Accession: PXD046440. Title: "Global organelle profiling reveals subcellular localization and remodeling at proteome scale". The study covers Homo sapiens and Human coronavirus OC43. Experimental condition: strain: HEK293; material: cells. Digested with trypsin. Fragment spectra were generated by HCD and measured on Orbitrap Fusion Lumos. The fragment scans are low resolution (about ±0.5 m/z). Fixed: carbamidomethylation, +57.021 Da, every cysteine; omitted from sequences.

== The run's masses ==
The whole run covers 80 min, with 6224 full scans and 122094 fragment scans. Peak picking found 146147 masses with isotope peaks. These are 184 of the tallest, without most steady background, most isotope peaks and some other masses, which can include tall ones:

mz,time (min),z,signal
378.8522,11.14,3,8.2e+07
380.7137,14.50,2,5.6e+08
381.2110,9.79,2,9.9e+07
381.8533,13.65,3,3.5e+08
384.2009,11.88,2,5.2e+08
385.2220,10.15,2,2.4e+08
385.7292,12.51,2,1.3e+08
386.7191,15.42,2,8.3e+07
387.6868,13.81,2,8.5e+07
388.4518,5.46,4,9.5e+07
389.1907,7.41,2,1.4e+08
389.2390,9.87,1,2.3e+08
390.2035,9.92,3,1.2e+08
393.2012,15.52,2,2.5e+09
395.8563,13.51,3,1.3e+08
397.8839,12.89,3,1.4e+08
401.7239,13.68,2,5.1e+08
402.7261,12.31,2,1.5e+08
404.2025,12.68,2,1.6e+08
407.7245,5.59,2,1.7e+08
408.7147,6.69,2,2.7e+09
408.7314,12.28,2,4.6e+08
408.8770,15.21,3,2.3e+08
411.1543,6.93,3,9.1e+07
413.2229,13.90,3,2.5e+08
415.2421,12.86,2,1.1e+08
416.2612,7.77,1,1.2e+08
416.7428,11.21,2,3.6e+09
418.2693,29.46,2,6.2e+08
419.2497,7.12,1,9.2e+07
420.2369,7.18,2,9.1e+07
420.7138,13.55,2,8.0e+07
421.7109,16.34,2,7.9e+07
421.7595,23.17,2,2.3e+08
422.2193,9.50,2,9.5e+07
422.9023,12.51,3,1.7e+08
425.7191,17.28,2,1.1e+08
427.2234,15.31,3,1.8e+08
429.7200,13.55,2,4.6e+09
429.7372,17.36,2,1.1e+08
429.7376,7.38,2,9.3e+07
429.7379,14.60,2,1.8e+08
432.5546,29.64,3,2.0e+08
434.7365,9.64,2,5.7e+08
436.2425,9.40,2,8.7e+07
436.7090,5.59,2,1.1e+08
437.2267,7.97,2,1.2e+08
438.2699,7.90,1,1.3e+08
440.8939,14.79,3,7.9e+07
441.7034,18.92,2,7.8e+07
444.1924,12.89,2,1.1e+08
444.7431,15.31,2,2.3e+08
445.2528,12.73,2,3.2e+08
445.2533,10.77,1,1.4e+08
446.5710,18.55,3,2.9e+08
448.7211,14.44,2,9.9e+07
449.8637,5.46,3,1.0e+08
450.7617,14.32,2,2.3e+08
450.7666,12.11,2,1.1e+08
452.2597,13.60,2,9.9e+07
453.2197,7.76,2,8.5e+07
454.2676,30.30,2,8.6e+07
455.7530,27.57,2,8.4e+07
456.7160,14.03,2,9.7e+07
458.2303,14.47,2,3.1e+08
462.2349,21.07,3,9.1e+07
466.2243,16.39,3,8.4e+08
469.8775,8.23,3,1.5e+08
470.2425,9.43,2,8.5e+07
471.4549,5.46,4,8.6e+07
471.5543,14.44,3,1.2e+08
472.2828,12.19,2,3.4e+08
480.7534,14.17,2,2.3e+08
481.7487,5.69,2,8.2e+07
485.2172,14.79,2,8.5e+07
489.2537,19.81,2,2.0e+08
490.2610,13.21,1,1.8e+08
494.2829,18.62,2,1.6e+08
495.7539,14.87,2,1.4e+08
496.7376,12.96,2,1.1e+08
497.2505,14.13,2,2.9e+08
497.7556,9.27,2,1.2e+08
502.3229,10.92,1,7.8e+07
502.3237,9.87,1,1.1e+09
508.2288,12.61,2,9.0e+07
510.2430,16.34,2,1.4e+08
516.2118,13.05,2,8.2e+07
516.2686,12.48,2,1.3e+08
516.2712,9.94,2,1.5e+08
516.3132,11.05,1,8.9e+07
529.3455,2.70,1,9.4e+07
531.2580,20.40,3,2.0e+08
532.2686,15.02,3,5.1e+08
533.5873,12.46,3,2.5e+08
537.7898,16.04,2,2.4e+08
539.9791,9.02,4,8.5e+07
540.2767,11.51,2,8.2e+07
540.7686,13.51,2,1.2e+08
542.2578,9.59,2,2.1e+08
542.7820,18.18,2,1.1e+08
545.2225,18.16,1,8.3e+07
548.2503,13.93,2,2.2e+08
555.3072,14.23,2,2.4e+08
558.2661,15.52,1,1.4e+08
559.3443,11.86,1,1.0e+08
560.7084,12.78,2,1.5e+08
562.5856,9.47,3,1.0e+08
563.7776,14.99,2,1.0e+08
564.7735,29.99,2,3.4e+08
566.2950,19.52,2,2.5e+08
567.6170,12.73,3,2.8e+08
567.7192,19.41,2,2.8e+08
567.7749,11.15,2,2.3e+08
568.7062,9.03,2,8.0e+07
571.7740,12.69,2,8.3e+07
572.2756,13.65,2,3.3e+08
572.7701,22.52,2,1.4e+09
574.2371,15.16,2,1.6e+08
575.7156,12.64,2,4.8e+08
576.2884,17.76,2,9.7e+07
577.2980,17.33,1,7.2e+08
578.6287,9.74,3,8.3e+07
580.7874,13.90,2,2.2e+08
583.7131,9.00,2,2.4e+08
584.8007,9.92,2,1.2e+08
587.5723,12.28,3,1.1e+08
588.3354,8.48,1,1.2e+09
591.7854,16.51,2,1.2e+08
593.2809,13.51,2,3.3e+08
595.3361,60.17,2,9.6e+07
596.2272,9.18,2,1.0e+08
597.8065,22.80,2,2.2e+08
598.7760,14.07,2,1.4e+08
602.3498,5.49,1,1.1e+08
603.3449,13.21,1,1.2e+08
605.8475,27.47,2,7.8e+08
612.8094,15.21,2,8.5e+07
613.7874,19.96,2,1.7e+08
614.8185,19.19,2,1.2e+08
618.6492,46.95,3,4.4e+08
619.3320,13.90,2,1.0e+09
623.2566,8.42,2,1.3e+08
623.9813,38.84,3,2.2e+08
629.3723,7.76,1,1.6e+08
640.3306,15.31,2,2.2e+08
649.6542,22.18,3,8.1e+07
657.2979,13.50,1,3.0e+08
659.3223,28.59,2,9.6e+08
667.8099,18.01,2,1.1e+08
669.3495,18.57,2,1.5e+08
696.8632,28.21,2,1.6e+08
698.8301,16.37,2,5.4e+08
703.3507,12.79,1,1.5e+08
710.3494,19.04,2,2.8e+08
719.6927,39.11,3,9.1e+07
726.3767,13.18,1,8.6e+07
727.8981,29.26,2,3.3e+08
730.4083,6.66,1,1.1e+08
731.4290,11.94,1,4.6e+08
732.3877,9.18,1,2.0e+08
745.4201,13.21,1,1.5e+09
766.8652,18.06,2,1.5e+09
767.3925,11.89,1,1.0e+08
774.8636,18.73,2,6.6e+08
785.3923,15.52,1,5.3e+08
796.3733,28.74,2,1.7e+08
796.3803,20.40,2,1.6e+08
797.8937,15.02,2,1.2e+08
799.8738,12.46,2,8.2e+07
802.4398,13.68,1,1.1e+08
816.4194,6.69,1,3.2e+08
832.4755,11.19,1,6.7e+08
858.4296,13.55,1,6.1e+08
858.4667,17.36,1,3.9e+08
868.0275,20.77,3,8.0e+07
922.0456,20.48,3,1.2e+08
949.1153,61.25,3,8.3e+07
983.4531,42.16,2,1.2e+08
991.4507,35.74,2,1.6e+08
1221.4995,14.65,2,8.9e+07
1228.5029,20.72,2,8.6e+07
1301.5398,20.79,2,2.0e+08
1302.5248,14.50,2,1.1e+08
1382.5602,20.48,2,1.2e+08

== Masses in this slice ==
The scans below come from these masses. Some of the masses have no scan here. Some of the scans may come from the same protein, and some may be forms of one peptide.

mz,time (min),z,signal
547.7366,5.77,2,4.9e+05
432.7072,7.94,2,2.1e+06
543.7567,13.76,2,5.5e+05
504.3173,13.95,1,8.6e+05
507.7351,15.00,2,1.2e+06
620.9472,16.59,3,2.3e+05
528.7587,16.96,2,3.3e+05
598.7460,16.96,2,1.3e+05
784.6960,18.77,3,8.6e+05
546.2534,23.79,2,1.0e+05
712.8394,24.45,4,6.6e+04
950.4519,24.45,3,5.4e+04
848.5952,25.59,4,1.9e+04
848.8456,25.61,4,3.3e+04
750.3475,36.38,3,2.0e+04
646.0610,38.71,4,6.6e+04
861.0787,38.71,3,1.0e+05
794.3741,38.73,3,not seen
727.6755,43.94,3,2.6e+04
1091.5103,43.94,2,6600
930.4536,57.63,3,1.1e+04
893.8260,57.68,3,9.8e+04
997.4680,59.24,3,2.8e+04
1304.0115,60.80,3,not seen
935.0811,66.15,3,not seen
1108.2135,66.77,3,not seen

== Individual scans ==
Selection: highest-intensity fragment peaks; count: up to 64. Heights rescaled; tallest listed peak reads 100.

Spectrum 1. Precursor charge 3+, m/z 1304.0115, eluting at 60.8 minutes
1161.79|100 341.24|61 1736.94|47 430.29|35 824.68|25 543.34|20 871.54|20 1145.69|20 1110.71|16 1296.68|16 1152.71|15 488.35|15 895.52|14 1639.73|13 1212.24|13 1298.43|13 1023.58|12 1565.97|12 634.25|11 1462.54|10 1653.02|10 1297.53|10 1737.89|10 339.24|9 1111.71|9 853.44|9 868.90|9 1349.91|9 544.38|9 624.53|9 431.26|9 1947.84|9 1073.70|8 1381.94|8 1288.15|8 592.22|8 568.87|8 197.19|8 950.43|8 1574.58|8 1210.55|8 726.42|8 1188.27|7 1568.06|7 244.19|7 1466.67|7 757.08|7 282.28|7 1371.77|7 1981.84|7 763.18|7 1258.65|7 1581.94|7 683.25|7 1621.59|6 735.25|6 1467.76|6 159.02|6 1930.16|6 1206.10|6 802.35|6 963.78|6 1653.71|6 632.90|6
Leading candidate: EDLYLEPQVGHDPAGPAASPVLADGLSVSQAPAILPVSK at M+1
Confidence in the match: fairly confident, 85%
Runners-up: none of these (doubtful, 15%)
Source protein: Testis-expressed protein 2 (TEX2, Q8IWB9)
Assigned peaks:
ion	m/z
y4	430.29
y5	543.34
y8	824.68
y9	895.52
y10	1023.58
y11	1110.71
y13	1296.68
y15	1466.67
y16	1581.94
y17	1653.02
b5	634.25
b6	763.18
b15	1621.59
b19	1947.84
a6	735.25
y4 iso1	431.26
y5 iso1	544.38
y11 iso1	1111.71
y13 iso1	1297.53
y15 iso1	1467.76

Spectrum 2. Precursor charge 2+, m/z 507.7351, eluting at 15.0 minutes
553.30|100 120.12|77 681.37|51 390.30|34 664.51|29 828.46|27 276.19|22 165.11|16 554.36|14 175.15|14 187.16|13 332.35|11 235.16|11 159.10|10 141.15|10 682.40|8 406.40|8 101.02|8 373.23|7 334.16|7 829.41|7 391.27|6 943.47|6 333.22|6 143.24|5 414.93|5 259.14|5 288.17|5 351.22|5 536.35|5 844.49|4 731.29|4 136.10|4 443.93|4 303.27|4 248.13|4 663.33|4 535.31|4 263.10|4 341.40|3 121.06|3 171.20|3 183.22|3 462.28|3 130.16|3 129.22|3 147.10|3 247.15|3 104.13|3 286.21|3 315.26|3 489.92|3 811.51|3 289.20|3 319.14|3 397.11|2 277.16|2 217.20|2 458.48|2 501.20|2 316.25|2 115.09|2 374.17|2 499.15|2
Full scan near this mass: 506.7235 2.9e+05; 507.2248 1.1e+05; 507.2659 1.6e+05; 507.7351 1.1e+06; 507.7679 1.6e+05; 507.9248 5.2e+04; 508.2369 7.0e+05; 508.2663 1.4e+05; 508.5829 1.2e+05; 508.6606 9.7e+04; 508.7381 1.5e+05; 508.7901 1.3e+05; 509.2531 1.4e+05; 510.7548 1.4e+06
Leading candidate: ADFQYSQR
Confidence in the match: confident, 99%
Source protein: Alpha/beta hydrolase domain-containing protein 17A (ABHD17A, Q96GS6)
Assigned peaks:
ion	m/z
y1	175.15
y2	303.27
y3	390.30
y4	553.30
y5	681.37
y6	828.46
y7	943.47
b2	187.16
b3	334.16
b4	462.28
y2-NH3	286.21
y3-NH3	373.23
y4-H2O	535.31
y4-NH3	536.35
y5-H2O	663.33
y5-H2O++	332.35
a2	159.10
immonium F	120.12
immonium Y	136.10
y3-NH3 iso1	374.17
y3 iso1	391.27
y4 iso1	554.36
y5 iso1	682.40
y6 iso1	829.41

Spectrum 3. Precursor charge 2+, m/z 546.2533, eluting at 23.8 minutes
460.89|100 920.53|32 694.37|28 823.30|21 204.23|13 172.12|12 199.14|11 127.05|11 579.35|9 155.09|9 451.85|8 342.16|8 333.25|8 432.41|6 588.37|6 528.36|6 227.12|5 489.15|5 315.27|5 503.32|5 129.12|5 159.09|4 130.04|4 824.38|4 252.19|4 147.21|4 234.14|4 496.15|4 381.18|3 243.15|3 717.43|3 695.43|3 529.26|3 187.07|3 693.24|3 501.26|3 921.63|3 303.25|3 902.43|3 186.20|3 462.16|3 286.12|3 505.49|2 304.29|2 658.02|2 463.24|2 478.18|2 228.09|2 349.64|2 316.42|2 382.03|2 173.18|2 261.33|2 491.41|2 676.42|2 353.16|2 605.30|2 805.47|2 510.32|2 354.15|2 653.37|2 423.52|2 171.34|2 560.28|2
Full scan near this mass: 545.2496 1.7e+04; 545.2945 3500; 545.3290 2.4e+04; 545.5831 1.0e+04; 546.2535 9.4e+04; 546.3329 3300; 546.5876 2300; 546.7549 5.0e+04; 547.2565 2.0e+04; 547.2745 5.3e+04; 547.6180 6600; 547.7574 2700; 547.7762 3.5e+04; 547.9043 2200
Leading candidate: GNPEDFVEGK
Confidence in the match: confident, 99%
Source protein: 1-phosphatidylinositol 4,5-bisphosphate phosphodiesterase eta-1 (PLCH1, Q4KWH8)
Assigned peaks:
ion	m/z
y1	147.21
y2	204.23
y3	333.25
y4	432.41
y5	579.35
y6	694.37
y7	823.30
y8	920.53
y8++	460.89
b2	172.12
y1-H2O	129.12
y2-H2O	186.20
y3-H2O	315.27
y6-H2O	676.42
y7-H2O	805.47
y8-H2O	902.43
y8-H2O++	451.85
b2-NH3	155.09
b3-NH3	252.19
b4-NH3	381.18
b5-NH3	496.15
y6 iso1	695.43
y7 iso1	824.38
y8 iso1	921.63

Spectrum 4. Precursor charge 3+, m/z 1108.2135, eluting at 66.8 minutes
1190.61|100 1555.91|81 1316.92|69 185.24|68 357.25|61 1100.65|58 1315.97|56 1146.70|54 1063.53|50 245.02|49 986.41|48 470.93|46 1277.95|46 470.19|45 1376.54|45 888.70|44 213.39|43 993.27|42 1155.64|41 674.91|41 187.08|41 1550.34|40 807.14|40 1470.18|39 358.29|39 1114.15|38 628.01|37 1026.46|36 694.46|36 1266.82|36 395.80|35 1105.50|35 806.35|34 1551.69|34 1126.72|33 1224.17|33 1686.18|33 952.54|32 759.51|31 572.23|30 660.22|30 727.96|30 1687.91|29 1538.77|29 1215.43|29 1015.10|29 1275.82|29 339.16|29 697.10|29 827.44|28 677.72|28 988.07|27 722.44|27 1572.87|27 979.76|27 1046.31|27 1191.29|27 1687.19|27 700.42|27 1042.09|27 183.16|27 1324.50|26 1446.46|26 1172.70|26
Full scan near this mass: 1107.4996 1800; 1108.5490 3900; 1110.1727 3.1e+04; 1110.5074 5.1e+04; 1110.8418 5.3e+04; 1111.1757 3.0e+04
Leading candidate: VLDEDSDGISPEEHLLSGITDLCLQ(deam)DLPLK
Confidence in the match: leaning, 80%
Runners-up: none of these (doubtful, 20%)
Source protein: Flap endonuclease GEN homolog 1 (GEN1, Q17RS7), if the peptide is right
Assigned peaks:
ion	m/z
y3	357.25
y4	470.19
y7	827.44
y9	1100.65
y10	1215.43
y11	1316.92
y20++	1146.70
y21++	1190.61
y25++	1376.54
y28++	1555.91
b2	213.39
b5	572.23
y3-H2O	339.16
a2	185.24

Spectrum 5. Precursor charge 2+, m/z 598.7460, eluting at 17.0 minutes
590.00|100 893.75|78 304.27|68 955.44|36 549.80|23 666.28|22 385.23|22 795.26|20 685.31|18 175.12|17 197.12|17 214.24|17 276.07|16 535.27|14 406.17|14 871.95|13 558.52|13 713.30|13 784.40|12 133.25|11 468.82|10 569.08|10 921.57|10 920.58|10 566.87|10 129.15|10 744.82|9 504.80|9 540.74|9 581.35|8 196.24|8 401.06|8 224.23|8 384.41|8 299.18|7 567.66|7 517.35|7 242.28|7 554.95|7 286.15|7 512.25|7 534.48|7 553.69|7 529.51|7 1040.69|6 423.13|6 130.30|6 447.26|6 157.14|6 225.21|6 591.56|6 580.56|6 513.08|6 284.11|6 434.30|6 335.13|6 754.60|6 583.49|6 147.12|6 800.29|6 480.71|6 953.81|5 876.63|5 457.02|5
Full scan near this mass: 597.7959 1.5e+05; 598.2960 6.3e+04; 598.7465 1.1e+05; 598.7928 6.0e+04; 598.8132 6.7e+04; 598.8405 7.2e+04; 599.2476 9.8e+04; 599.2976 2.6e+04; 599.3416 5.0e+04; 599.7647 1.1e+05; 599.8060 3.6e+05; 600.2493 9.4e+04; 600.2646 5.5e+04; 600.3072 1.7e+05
Leading candidate: QLCEMEACR
Confidence in the match: confident, 99%
Source protein: Cerebellar degeneration-related protein 2-like (CDR2L, Q86X02)
Assigned peaks:
ion	m/z
y1	175.12
y2	335.13
y3	406.17
y4	535.27
y5	666.28
y6	795.26
y7	955.44
b2	242.28
y1-H2O	157.14
y4-H2O	517.35
b2-H2O	224.23
b3-NH3	385.23
a2	214.24
precursor-H2O++	590.00

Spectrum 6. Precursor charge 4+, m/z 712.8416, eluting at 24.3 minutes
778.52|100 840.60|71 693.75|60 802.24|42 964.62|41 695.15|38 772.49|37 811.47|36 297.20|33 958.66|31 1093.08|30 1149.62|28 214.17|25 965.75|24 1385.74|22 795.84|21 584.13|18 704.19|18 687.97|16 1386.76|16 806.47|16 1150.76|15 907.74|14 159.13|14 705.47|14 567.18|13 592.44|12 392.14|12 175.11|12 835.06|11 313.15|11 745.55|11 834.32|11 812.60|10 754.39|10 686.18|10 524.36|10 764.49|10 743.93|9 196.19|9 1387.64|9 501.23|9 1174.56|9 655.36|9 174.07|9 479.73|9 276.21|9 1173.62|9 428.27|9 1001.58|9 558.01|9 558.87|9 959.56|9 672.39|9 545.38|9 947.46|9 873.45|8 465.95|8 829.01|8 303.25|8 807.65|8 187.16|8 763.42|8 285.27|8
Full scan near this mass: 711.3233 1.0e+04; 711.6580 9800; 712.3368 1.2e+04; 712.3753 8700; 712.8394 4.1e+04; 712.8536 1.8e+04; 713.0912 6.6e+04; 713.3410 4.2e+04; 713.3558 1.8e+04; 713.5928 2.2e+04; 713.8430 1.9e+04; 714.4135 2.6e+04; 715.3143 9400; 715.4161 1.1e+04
Leading candidate: GSSVDAPPRPCHTTPDSQFGTEHVLR
Confidence in the match: fairly confident, 90%
Source protein: Extended synaptotagmin-1 (ESYT1, Q9BSJ8)
Assigned peaks:
ion	m/z
y1	175.11
y4	524.36
y6	754.39
y7	811.47
y8	958.66
y10	1173.62
y12	1385.74
y12++	693.75
y13++	743.93
y20+++	778.52
b10	964.62
b3-H2O	214.17
b4-H2O	313.15
b5-H2O	428.27
b10-NH3	947.46
a4	303.25
y7 iso1	812.60
y8 iso1	959.56
b10 iso1	965.75
y12 iso1	1386.76

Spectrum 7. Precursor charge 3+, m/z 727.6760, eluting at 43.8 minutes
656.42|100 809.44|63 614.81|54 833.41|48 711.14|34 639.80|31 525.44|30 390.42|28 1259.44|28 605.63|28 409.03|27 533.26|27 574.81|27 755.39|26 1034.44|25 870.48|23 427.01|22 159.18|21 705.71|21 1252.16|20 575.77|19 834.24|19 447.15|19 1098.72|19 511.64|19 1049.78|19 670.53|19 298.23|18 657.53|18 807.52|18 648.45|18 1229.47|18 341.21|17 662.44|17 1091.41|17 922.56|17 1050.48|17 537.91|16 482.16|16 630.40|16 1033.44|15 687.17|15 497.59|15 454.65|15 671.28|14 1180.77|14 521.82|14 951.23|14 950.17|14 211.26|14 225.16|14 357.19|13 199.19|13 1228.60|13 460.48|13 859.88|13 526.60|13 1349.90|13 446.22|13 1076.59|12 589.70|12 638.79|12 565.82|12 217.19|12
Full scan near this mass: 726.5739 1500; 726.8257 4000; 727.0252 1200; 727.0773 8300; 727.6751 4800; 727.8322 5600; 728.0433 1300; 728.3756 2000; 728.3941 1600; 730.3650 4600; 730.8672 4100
Leading candidate: GHPDLQGQPAEEIFESVGDR
Confidence in the match: confident, 99%
Source protein: Protein ERGIC-53 (LMAN1, P49257)
Assigned peaks:
ion	m/z
y4	446.22
y5	533.26
y6	662.44
y7	809.44
y8	922.56
b6	648.45
b8	833.41
b11++	565.82
b12	1259.44
b13++	687.17
b12++ or b6-H2O	630.40
b8 iso1	834.24

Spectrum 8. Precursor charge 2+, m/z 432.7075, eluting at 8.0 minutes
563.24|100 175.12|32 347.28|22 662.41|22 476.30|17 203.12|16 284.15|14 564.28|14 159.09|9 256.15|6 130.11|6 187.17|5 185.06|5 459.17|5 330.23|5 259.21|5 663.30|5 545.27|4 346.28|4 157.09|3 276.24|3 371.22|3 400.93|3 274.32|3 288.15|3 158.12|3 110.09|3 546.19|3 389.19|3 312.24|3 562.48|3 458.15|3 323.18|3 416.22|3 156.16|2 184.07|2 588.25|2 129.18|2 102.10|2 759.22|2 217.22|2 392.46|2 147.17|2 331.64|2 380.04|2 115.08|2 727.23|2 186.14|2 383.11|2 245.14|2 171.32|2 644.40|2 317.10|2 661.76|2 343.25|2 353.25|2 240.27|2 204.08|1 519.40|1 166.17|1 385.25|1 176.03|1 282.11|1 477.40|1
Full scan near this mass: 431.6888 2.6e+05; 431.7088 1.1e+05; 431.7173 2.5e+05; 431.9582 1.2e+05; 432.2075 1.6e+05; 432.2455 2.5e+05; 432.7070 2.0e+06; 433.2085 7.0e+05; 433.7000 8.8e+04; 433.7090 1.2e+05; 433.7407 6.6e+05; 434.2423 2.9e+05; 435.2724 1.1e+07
Leading candidate: DSVSEATR
Confidence in the match: confident, 99%
Source protein: 1-phosphatidylinositol 4,5-bisphosphate phosphodiesterase eta-1 (PLCH1, Q4KWH8)
Assigned peaks:
ion	m/z
y2	276.24
y3	347.28
y4	476.30
y5	563.24
y6	662.41
b2	203.12
b4	389.19
y1-H2O	157.09
y2-NH3	259.21
y3-NH3	330.23
y5-H2O	545.27
b2-H2O	185.06
b3-H2O	284.15
b4-H2O	371.22
y1 or a2	175.12
y4 iso1	477.40
y5 iso1	564.28
y6 iso1	663.30

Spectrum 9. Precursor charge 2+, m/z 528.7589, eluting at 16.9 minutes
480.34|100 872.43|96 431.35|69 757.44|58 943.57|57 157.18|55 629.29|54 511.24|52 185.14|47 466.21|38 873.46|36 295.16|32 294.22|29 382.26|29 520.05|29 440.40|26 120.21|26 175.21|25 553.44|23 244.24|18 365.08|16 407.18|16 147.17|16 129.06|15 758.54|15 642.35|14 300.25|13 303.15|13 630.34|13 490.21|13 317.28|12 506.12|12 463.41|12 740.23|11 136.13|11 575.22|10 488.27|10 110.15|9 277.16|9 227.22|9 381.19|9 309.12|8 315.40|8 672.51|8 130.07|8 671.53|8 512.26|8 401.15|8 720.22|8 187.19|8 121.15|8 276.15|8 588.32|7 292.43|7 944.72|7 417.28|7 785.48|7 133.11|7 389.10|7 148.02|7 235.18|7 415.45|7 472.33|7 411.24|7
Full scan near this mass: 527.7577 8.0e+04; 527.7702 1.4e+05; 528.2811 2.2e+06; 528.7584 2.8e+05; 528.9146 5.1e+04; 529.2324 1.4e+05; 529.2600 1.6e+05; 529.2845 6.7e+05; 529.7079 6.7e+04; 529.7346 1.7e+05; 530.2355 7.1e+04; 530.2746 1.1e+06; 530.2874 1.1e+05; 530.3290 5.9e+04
Leading candidate: LADQYYQR
Confidence in the match: confident, 99%
Source protein: Centrosomal protein POC5 (POC5, Q8NA72)
Assigned peaks:
ion	m/z
y1	175.21
y2	303.15
y3	466.21
y4	629.29
y4++	315.40
y5	757.44
y6	872.43
y7	943.57
y7++	472.33
b2	185.14
b3	300.25
b4-NH3	411.24
a2	157.18
precursor-H2O++	520.05
immonium Y	136.13
y4 iso1	630.34
y5 iso1	758.54
y6 iso1	873.46
y7 iso1	944.72

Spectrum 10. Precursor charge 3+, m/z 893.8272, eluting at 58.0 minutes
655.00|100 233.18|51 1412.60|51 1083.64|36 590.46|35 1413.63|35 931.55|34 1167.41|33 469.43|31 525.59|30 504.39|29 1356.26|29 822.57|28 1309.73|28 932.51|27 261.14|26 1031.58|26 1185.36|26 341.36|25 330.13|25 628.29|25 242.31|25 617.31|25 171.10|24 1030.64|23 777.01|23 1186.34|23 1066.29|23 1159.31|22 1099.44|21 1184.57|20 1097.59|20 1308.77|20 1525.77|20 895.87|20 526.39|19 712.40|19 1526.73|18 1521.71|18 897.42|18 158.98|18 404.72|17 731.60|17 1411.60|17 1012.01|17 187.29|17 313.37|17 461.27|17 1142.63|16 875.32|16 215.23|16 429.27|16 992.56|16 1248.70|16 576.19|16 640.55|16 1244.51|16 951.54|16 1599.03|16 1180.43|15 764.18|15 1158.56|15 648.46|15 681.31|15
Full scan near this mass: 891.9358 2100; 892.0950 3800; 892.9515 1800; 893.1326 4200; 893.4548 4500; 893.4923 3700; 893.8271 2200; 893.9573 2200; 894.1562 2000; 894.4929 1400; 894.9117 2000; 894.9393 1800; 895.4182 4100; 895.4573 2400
Leading candidate: LTPRPTAAELEEVLQVNSLIQTQK at M+1
Confidence in the match: doubtful, 35%
Runners-up: none of these (leaning, 65%)
Source protein: Extended synaptotagmin-1 (ESYT1, Q9BSJ8), if the peptide is right
Assigned peaks:
ion	m/z
y4	504.39
y5	617.31
y8	931.55
y9	1030.64
y10	1158.56
y21++	1184.57
b2	215.23
b8++	404.72
b9++	469.43
b11++	590.46
b12	1308.77
b12++	655.00
b19++	1031.58
y6-H2O	712.40
b6-H2O	648.46
a2	187.29

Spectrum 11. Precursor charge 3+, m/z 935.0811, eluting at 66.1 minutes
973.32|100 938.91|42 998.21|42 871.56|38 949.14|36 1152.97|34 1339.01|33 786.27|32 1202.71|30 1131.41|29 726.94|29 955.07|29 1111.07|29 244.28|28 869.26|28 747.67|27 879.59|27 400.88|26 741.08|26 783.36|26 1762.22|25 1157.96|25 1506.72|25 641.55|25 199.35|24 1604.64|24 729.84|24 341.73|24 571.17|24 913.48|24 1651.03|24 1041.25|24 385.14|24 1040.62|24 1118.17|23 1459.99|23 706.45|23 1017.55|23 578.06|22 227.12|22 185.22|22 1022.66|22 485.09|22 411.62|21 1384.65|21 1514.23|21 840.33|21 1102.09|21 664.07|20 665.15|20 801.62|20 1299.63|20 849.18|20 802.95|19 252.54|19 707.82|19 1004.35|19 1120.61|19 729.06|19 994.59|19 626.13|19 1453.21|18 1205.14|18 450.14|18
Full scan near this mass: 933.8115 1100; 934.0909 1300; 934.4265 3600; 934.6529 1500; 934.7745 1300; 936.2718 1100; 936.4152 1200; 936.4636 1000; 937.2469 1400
Leading candidate: none found

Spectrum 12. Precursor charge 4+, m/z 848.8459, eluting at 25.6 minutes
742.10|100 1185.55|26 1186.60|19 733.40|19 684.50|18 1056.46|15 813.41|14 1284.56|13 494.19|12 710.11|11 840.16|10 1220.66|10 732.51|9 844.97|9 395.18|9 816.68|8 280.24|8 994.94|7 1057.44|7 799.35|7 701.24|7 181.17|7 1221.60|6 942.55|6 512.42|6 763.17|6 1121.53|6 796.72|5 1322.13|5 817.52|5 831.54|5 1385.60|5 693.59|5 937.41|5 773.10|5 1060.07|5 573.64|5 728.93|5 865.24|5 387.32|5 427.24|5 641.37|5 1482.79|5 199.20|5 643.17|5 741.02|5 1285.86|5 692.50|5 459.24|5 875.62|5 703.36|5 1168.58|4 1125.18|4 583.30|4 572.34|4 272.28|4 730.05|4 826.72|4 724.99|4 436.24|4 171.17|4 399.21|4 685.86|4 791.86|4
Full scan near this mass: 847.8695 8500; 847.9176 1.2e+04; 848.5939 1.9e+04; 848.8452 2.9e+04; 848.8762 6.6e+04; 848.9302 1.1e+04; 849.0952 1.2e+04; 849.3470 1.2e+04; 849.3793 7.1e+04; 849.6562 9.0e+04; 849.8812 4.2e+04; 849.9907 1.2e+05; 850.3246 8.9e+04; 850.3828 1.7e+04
Leading candidate: REDKEDEEDEEDDDVSHVDEEDCLGVQR at M+1
Confidence in the match: tentative, 60%
Runners-up: none of these (tentative, 40%)
Source protein: Peroxisomal membrane protein PEX14 (PEX14, O75381), if the peptide is right
Assigned peaks:
ion	m/z
y4	459.24
y5	572.34
y6	732.51
y10	1220.66
y12++	728.93
b6++	387.32
b5-NH3	641.37
y10 iso1	1221.60

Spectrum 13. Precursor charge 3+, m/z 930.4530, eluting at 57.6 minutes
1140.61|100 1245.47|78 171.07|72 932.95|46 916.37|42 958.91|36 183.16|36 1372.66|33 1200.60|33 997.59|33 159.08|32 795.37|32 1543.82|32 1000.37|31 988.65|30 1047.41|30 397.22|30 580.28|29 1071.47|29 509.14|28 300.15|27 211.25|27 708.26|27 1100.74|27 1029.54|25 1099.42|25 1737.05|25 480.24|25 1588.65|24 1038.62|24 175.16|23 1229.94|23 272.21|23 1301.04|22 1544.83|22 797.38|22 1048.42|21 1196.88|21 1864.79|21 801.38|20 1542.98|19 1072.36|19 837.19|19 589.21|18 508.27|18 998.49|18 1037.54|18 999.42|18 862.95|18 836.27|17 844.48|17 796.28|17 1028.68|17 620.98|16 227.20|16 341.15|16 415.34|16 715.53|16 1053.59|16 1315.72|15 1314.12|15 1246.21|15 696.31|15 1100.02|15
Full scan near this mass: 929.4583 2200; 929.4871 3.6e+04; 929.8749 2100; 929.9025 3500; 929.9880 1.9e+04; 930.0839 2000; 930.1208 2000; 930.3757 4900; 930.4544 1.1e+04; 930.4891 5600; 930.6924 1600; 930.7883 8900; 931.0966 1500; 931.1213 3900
Leading candidate: AVEPLWVEGAGHN(deam)DIELYSQYLER
Confidence in the match: tentative, 45%
Runners-up: AVEPLWVEGAGHNDIELYSQYLER at M+1 (doubtful, 5%); none of these (tentative, 50%)
A deamidated peptide is hard to tell from a heavier isotope of the unmodified one.
Source protein: Alpha/beta hydrolase domain-containing protein 17A (ABHD17A, Q96GS6), if the peptide is right
Assigned peaks under the best match:
ion	m/z
y1	175.16
y4	580.28
y5	708.26
y8	1071.47
y9	1200.60
y12	1543.82
y18++	1047.41
y19++	1140.61
y20++	1196.88
y21++	1245.47
b2	171.07
b3	300.15
b4	397.22
b6	696.31
b17++	916.37
y8-H2O	1053.59
y18-H2O++	1038.62
a3	272.21
y6 or b7	795.37
y17++ or b18++	997.59
immonium W	159.08
y8 iso1	1072.36
y12 iso1	1544.83

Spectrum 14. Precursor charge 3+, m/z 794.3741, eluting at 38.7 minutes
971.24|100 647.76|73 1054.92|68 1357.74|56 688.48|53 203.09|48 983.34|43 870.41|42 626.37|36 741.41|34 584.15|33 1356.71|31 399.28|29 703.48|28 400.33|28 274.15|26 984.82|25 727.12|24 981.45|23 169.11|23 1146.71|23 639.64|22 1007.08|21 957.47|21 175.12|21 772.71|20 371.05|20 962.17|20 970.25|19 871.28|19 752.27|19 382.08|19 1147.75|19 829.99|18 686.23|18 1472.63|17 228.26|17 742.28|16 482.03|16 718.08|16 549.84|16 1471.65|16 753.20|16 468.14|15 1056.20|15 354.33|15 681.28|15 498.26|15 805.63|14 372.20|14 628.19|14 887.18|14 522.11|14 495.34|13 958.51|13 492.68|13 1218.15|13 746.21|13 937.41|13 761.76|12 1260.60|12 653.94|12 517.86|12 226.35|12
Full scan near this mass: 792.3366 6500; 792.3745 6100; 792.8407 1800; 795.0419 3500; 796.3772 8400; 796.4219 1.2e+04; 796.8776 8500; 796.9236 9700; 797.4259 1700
Leading candidate: SDAPAPAYHDPLYLEDQVSHR
Confidence in the match: confident, 99%
Source protein: Receptor expression-enhancing protein 4 (REEP4, Q9H6H4)
Assigned peaks:
ion	m/z
y1	175.12
y3	399.28
y4	498.26
y5	626.37
y6	741.41
y7	870.41
y9	1146.71
y11	1356.71
y12	1471.65
y16+++	647.76
y18++	1054.92
y18+++	703.48
b2	203.09
b3	274.15
b4 or y6++	371.05
y8 or b18-H2O++	983.34
y6 iso1	742.28
y7 iso1	871.28
y12 iso1	1472.63

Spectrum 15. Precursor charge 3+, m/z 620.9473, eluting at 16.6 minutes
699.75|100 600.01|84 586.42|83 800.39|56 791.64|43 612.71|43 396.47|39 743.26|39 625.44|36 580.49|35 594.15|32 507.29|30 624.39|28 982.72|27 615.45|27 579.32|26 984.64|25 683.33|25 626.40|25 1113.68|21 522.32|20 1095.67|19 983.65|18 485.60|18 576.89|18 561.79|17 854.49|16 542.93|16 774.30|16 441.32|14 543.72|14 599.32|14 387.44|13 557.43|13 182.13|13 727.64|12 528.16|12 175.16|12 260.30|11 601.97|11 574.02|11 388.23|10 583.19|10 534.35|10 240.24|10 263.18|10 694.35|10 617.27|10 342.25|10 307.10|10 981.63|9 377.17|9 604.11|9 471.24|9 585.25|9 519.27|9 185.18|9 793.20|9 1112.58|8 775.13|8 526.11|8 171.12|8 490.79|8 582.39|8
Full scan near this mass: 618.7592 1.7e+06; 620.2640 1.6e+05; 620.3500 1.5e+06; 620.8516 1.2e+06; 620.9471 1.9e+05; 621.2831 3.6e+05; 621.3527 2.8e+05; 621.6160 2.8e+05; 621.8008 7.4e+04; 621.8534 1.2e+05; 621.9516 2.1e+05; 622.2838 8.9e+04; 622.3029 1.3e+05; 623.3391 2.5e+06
Leading candidate: DM(ox)NSPTDRHPDGYLAR
Confidence in the match: confident, 99%
Source protein: SLIT-ROBO Rho GTPase-activating protein 1 (SRGAP1, Q7Z6B7)
Assigned peaks:
ion	m/z
y1	175.16
y4	522.32
y5	579.32
y6	694.35
y7	791.64
y7++	396.47
y9++	542.93
y10++	600.01
y12++	699.75
y13++	743.26
y14++	800.39
b2	263.18
b3	377.17
y3-NH3	342.25
y3-H2O++	171.12
y7-NH3	774.30
y7-NH3 iso1	775.13

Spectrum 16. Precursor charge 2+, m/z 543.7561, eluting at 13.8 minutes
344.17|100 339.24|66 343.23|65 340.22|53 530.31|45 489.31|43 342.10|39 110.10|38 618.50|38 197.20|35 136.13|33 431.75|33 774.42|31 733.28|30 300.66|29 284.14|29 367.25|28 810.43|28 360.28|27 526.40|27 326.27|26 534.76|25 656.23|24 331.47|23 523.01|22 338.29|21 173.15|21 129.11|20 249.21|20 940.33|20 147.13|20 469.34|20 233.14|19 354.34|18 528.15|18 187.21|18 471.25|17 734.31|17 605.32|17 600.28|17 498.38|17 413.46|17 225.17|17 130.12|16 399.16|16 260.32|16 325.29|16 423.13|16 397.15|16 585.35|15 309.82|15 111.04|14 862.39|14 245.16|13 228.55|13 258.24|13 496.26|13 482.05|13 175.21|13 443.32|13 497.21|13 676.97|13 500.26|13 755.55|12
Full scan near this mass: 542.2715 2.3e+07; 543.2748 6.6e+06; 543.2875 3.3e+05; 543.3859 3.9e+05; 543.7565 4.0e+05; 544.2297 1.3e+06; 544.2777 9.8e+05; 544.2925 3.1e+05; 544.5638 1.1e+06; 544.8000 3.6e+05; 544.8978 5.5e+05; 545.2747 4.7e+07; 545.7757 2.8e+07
Leading candidate: (pyro)-QLEDEEGRK
Confidence in the match: fairly confident, 85%
Runners-up: none of these (doubtful, 15%)
Source protein: Hyaluronan mediated motility receptor (HMMR, O75330)
Assigned peaks:
ion	m/z
y1	147.13
y3	360.28
y4	489.31
y4++	245.16
y5	618.50
y5++	309.82
y6	733.28
y6++	367.25
y7	862.39
y7++	431.75
b2	225.17
b3	354.34
b4	469.34
b8	940.33
y1-H2O	129.11
a2	197.20
a3	326.27
precursor-H2O++	534.76
y6 iso1	734.31

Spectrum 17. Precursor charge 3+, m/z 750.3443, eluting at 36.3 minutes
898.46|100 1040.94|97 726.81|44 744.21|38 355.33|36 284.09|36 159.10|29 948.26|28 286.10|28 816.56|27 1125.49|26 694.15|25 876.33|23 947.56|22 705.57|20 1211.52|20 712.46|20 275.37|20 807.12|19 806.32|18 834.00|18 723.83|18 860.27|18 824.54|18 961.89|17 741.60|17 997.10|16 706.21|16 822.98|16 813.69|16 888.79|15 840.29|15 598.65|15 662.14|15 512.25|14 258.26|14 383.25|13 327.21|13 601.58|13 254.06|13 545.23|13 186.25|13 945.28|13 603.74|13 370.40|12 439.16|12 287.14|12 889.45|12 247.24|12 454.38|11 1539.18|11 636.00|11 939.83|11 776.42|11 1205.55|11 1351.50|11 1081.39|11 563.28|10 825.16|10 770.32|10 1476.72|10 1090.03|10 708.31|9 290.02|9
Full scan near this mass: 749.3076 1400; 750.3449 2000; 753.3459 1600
Leading candidate: APWVEQ(deam)EGPEYWDRETQK
Confidence in the match: doubtful, 25%
Runners-up: APWVEQEGPEYWDRETQK at M+1 (doubtful, 10%); none of these (leaning, 65%)
A deamidated peptide is hard to tell from a heavier isotope of the unmodified one.
Source protein: HLA class I histocompatibility antigen, C alpha chain (HLA-C, P10321), if the peptide is right
Assigned peaks under the best match:
ion	m/z
y2	275.37
y6	776.42
y13++	834.00
y15++	948.26
y16++	1040.94
y17+++	726.81
b3	355.33
b4	454.38
b6	712.46
y2-NH3	258.26
y13-H2O++	825.16
a3	327.21
b8 or y14++	898.46
precursor-H2O+++	744.21
immonium W	159.10

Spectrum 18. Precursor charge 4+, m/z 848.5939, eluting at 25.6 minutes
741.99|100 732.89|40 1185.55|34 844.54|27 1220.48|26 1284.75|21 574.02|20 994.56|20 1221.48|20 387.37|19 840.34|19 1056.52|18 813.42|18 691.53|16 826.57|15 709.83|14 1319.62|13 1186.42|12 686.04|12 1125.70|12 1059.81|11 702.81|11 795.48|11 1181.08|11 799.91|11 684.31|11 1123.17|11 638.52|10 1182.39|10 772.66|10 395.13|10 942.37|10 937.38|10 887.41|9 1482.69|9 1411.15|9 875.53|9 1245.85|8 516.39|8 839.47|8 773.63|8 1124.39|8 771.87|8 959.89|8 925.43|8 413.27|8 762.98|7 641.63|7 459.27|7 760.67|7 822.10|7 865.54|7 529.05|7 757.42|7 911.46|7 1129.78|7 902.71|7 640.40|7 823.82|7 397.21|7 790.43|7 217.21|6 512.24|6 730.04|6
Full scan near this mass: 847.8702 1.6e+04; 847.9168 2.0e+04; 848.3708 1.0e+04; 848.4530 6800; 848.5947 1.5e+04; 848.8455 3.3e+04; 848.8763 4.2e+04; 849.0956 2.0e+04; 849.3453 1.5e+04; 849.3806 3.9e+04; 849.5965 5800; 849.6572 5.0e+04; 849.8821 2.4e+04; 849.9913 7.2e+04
Leading candidate: REDKEDEEDEEDDDVSHVDEEDCLGVQR
Confidence in the match: confident, 99%
Source protein: Peroxisomal membrane protein PEX14 (PEX14, O75381)
Assigned peaks:
ion	m/z
y4	459.27
y10	1220.48
y11	1319.62
y13++	772.66
y14++	822.10
y16++	937.38
y17++	994.56
y20++	1181.08
y21++	1245.85
b4	529.05
b6++	387.37
b8++	516.39
b9++	574.02
b10++	638.52
b11++	702.81
b14++	875.53
b22+++	887.41
b4-NH3	512.24
b5-H2O	640.40
y10 iso1	1221.48

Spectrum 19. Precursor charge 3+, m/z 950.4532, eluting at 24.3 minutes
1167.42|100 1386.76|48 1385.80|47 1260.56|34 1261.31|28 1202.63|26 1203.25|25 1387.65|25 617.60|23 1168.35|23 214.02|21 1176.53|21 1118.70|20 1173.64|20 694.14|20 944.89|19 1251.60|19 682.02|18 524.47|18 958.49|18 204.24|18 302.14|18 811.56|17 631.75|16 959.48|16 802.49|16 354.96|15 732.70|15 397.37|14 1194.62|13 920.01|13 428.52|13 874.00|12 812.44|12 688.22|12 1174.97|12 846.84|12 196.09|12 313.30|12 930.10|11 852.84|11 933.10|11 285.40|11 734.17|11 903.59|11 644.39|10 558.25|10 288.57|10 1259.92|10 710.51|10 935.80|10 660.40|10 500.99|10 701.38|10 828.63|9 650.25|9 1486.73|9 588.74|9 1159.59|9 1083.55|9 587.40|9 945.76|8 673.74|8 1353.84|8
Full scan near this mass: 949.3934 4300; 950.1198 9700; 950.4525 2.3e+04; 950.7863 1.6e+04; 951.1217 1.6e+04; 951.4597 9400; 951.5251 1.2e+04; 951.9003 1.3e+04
Leading candidate: GSSVDAPPRPCHTTPDSQFGTEHVLR at M+1
Confidence in the match: tentative, 50%
Runners-up: GSSVDAPPR(cit)PCHTTPDSQFGTEHVLR (doubtful, 25%); none of these (doubtful, 25%)
Source protein: Extended synaptotagmin-1 (ESYT1, Q9BSJ8), if the peptide is right
Assigned peaks under the best match:
ion	m/z
y4	524.47
y7	811.56
y8	958.49
y10	1173.64
y10++	587.40
y12	1385.80
y13	1486.73
y22++	1259.92
b13++	682.02
b14++	732.70
b4-H2O	313.30
a3	204.24

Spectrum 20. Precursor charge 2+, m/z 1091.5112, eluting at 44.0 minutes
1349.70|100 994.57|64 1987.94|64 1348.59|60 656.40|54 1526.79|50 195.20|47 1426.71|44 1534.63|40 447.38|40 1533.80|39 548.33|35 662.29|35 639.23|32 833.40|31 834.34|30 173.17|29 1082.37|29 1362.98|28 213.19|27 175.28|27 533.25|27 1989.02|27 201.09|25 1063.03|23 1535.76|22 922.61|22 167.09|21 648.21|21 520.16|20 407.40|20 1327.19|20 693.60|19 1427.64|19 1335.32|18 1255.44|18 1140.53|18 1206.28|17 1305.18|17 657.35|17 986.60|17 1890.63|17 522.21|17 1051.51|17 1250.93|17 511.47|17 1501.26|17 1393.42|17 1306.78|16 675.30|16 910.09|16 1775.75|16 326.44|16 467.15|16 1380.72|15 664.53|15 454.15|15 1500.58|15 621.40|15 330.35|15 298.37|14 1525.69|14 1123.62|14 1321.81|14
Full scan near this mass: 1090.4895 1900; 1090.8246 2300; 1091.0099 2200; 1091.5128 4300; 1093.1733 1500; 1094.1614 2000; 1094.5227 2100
Leading candidate: GHPDLQGQPAEEIFESVGDR at M+1
Confidence in the match: tentative, 40%
Runners-up: GHPDLQGQ(deam)PAEEIFESVGDR (doubtful, 35%); none of these (doubtful, 25%)
A deamidated peptide is hard to tell from a heavier isotope of the unmodified one.
Source protein: Protein ERGIC-53 (LMAN1, P49257), if the peptide is right
Assigned peaks under the best match:
ion	m/z
y1	175.28
y5	533.25
y6	662.29
y8	922.61
y9	1051.51
y12	1348.59
y12++	675.30
y14	1533.80
b2	195.20
b4	407.40
b5	520.16
b6	648.21
b8	833.40
a2	167.09
y14 iso1	1534.63

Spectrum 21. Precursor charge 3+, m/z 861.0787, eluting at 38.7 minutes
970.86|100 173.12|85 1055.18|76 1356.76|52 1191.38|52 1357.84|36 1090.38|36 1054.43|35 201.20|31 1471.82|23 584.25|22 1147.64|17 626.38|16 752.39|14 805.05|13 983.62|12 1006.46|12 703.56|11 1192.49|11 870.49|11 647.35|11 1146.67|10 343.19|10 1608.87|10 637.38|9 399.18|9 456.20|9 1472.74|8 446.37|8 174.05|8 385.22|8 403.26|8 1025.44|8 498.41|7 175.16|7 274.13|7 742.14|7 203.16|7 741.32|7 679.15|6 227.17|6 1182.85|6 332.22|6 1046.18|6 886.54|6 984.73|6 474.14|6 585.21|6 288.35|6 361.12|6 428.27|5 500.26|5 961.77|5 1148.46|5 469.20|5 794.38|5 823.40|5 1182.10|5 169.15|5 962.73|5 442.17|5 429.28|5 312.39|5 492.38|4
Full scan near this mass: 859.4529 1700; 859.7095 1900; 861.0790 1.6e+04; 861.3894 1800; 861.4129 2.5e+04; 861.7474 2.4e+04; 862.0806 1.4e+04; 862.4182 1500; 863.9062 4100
Against scan 14, this peptide measures about 200.11 Da heavier. The peaks in common include scan 14's y6, y7, y9, y11, y12, y16+++, y18++ and y18+++. Moved by the same mass: scan 14's b2 to 403.26 (b4 here).
Leading candidate: SISDAPAPAYHDPLYLEDQVSHR
Confidence in the match: confident, 99%
Source protein: Receptor expression-enhancing protein 4 (REEP4, Q9H6H4)
Assigned peaks:
ion	m/z
y2	312.39
y3	399.18
y4	498.41
y5	626.38
y6	741.32
y7	870.49
y8	983.62
y8++	492.38
y9	1146.67
y11	1356.76
y11++	679.15
y12	1471.82
y13	1608.87
y13++	805.05
y14++	886.54
y16++	970.86
y16+++	647.35
y17++	1006.46
y18++	1054.43
y18+++	703.56
y19++	1090.38
y20++	1147.64
y21++	1191.38
b2	201.20
b3	288.35
b4	403.26
y21-H2O++	1182.10
b4-H2O	385.22
b5-H2O	456.20
a2	173.12
a5	446.37
y8 iso1	984.73
y11 iso1	1357.84
y12 iso1	1472.74

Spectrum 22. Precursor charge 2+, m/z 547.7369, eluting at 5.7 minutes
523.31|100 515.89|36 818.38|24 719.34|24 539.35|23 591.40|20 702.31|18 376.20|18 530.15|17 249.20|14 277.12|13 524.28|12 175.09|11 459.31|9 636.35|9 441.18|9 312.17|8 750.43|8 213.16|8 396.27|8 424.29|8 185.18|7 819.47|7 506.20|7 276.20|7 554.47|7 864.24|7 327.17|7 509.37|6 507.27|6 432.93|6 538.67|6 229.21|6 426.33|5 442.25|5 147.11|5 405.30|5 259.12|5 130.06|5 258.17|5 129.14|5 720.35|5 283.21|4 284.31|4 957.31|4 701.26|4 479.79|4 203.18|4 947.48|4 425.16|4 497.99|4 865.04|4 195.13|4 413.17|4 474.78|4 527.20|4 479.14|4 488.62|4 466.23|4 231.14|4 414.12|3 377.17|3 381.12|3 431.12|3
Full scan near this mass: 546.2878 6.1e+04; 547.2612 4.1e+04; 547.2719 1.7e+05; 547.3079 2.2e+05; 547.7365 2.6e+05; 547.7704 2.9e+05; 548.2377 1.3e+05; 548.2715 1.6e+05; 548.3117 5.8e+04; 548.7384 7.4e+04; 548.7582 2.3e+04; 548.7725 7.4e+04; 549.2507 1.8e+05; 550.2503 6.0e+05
Leading candidate: M(ox)EVQGEEEK
Confidence in the match: confident, 99%
Source protein: Peroxisomal membrane protein PEX14 (PEX14, O75381)
Assigned peaks:
ion	m/z
y1	147.11
y2	276.20
y3	405.30
y5	591.40
y6	719.34
y7	818.38
y8	947.48
b2	277.12
b3	376.20
y1-H2O	129.14
y2-H2O	258.17
y6-H2O	701.26
y6-NH3	702.31
a2	249.20
b3 iso1	377.17
y6 iso1	720.35

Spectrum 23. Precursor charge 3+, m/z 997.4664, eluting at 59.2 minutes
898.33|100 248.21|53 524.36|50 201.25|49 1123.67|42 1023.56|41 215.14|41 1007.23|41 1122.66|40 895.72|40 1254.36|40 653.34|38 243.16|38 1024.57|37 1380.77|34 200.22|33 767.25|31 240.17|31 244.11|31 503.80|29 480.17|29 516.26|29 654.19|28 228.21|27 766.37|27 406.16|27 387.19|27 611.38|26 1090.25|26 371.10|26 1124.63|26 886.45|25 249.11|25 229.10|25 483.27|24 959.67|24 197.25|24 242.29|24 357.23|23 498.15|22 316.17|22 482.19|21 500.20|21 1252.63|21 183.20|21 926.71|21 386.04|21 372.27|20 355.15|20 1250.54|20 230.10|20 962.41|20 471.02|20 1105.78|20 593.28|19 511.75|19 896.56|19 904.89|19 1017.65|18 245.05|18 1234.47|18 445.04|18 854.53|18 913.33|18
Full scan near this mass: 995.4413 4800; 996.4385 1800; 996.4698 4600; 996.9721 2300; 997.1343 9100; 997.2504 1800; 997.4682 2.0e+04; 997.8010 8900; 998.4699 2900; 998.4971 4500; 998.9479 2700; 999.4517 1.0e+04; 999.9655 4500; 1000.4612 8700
Leading candidate: ELEGSLQQ(deam)MYSTNEEQVQEIEYLTK
Confidence in the match: doubtful, 35%
Runners-up: ELEGSLQ(deam)QMYSTNEEQVQEIEYLTK (doubtful, 30%); ELEGSLQQMYSTNEEQVQEIEYLTK at M+1 (doubtful, 20%)
Source protein: Cerebellar degeneration-related protein 2-like (CDR2L, Q86X02)
Assigned peaks under the best match:
ion	m/z
y2	248.21
y4	524.36
y5	653.34
y6	766.37
y8	1023.56
y9	1122.66
b2	243.16
b5	516.26
b8	886.45
b5-H2O	498.15
b6-H2O	611.38
b11-NH3	1250.54
a2	215.14

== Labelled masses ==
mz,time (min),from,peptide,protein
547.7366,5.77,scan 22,M(ox)EVQGEEEK,PEX14
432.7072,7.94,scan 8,DSVSEATR,PLCH1
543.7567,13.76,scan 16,(pyro)-QLEDEEGRK,HMMR
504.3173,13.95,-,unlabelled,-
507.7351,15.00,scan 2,ADFQYSQR,ABHD17A
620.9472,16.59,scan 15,DM(ox)NSPTDRHPDGYLAR,SRGAP1
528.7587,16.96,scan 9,LADQYYQR,POC5
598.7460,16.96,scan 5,QLCEMEACR,CDR2L
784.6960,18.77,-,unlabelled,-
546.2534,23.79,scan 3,GNPEDFVEGK,PLCH1
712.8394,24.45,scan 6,GSSVDAPPRPCHTTPDSQFGTEHVLR,ESYT1
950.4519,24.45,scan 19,GSSVDAPPRPCHTTPDSQFGTEHVLR at M+1 (only a guess),"ESYT1, if the peptide is right"
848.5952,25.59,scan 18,REDKEDEEDEEDDDVSHVDEEDCLGVQR,PEX14
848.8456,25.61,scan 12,REDKEDEEDEEDDDVSHVDEEDCLGVQR at M+1 (uncertain),"PEX14, if the peptide is right"
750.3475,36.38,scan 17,APWVEQ(deam)EGPEYWDRETQK (only a guess),"HLA-C, if the peptide is right"
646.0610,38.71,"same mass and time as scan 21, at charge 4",SISDAPAPAYHDPLYLEDQVSHR,REEP4
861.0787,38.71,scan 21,SISDAPAPAYHDPLYLEDQVSHR,REEP4
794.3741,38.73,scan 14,SDAPAPAYHDPLYLEDQVSHR,REEP4
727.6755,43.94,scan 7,GHPDLQGQPAEEIFESVGDR,LMAN1
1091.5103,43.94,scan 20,GHPDLQGQPAEEIFESVGDR at M+1 (only a guess),"LMAN1, if the peptide is right"
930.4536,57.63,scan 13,AVEPLWVEGAGHN(deam)DIELYSQYLER (only a guess),"ABHD17A, if the peptide is right"
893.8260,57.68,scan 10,LTPRPTAAELEEVLQVNSLIQTQK at M+1 (only a guess),"ESYT1, if the peptide is right"
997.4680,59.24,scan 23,ELEGSLQQ(deam)MYSTNEEQVQEIEYLTK (modification uncertain),CDR2L
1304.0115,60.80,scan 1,EDLYLEPQVGHDPAGPAASPVLADGLSVSQAPAILPVSK at M+1,TEX2
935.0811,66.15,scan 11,unlabelled,-
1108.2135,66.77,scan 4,VLDEDSDGISPEEHLLSGITDLCLQ(deam)DLPLK (uncertain),"GEN1, if the peptide is right"

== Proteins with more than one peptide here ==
- Scans 3 and 8: 2 peptides of 1-phosphatidylinositol 4,5-bisphosphate phosphodiesterase eta-1 (PLCH1, Q4KWH8). These scans cover residues 944-951 and 1111-1120 of its 1693 residues.
- Scans 5 and 23: 2 peptides of Cerebellar degeneration-related protein 2-like (CDR2L, Q86X02). These scans cover residues 44-68 and 233-241 of its 465 residues.
- Scans 14 and 21: 2 peptides of Receptor expression-enhancing protein 4 (REEP4, Q9H6H4). These scans cover residues 158-180 of its 257 residues.
- Scans 18 and 22: 2 peptides of Peroxisomal membrane protein PEX14 (PEX14, O75381). These scans cover residues 311-347 of its 377 residues. Scan 12 may belong here too.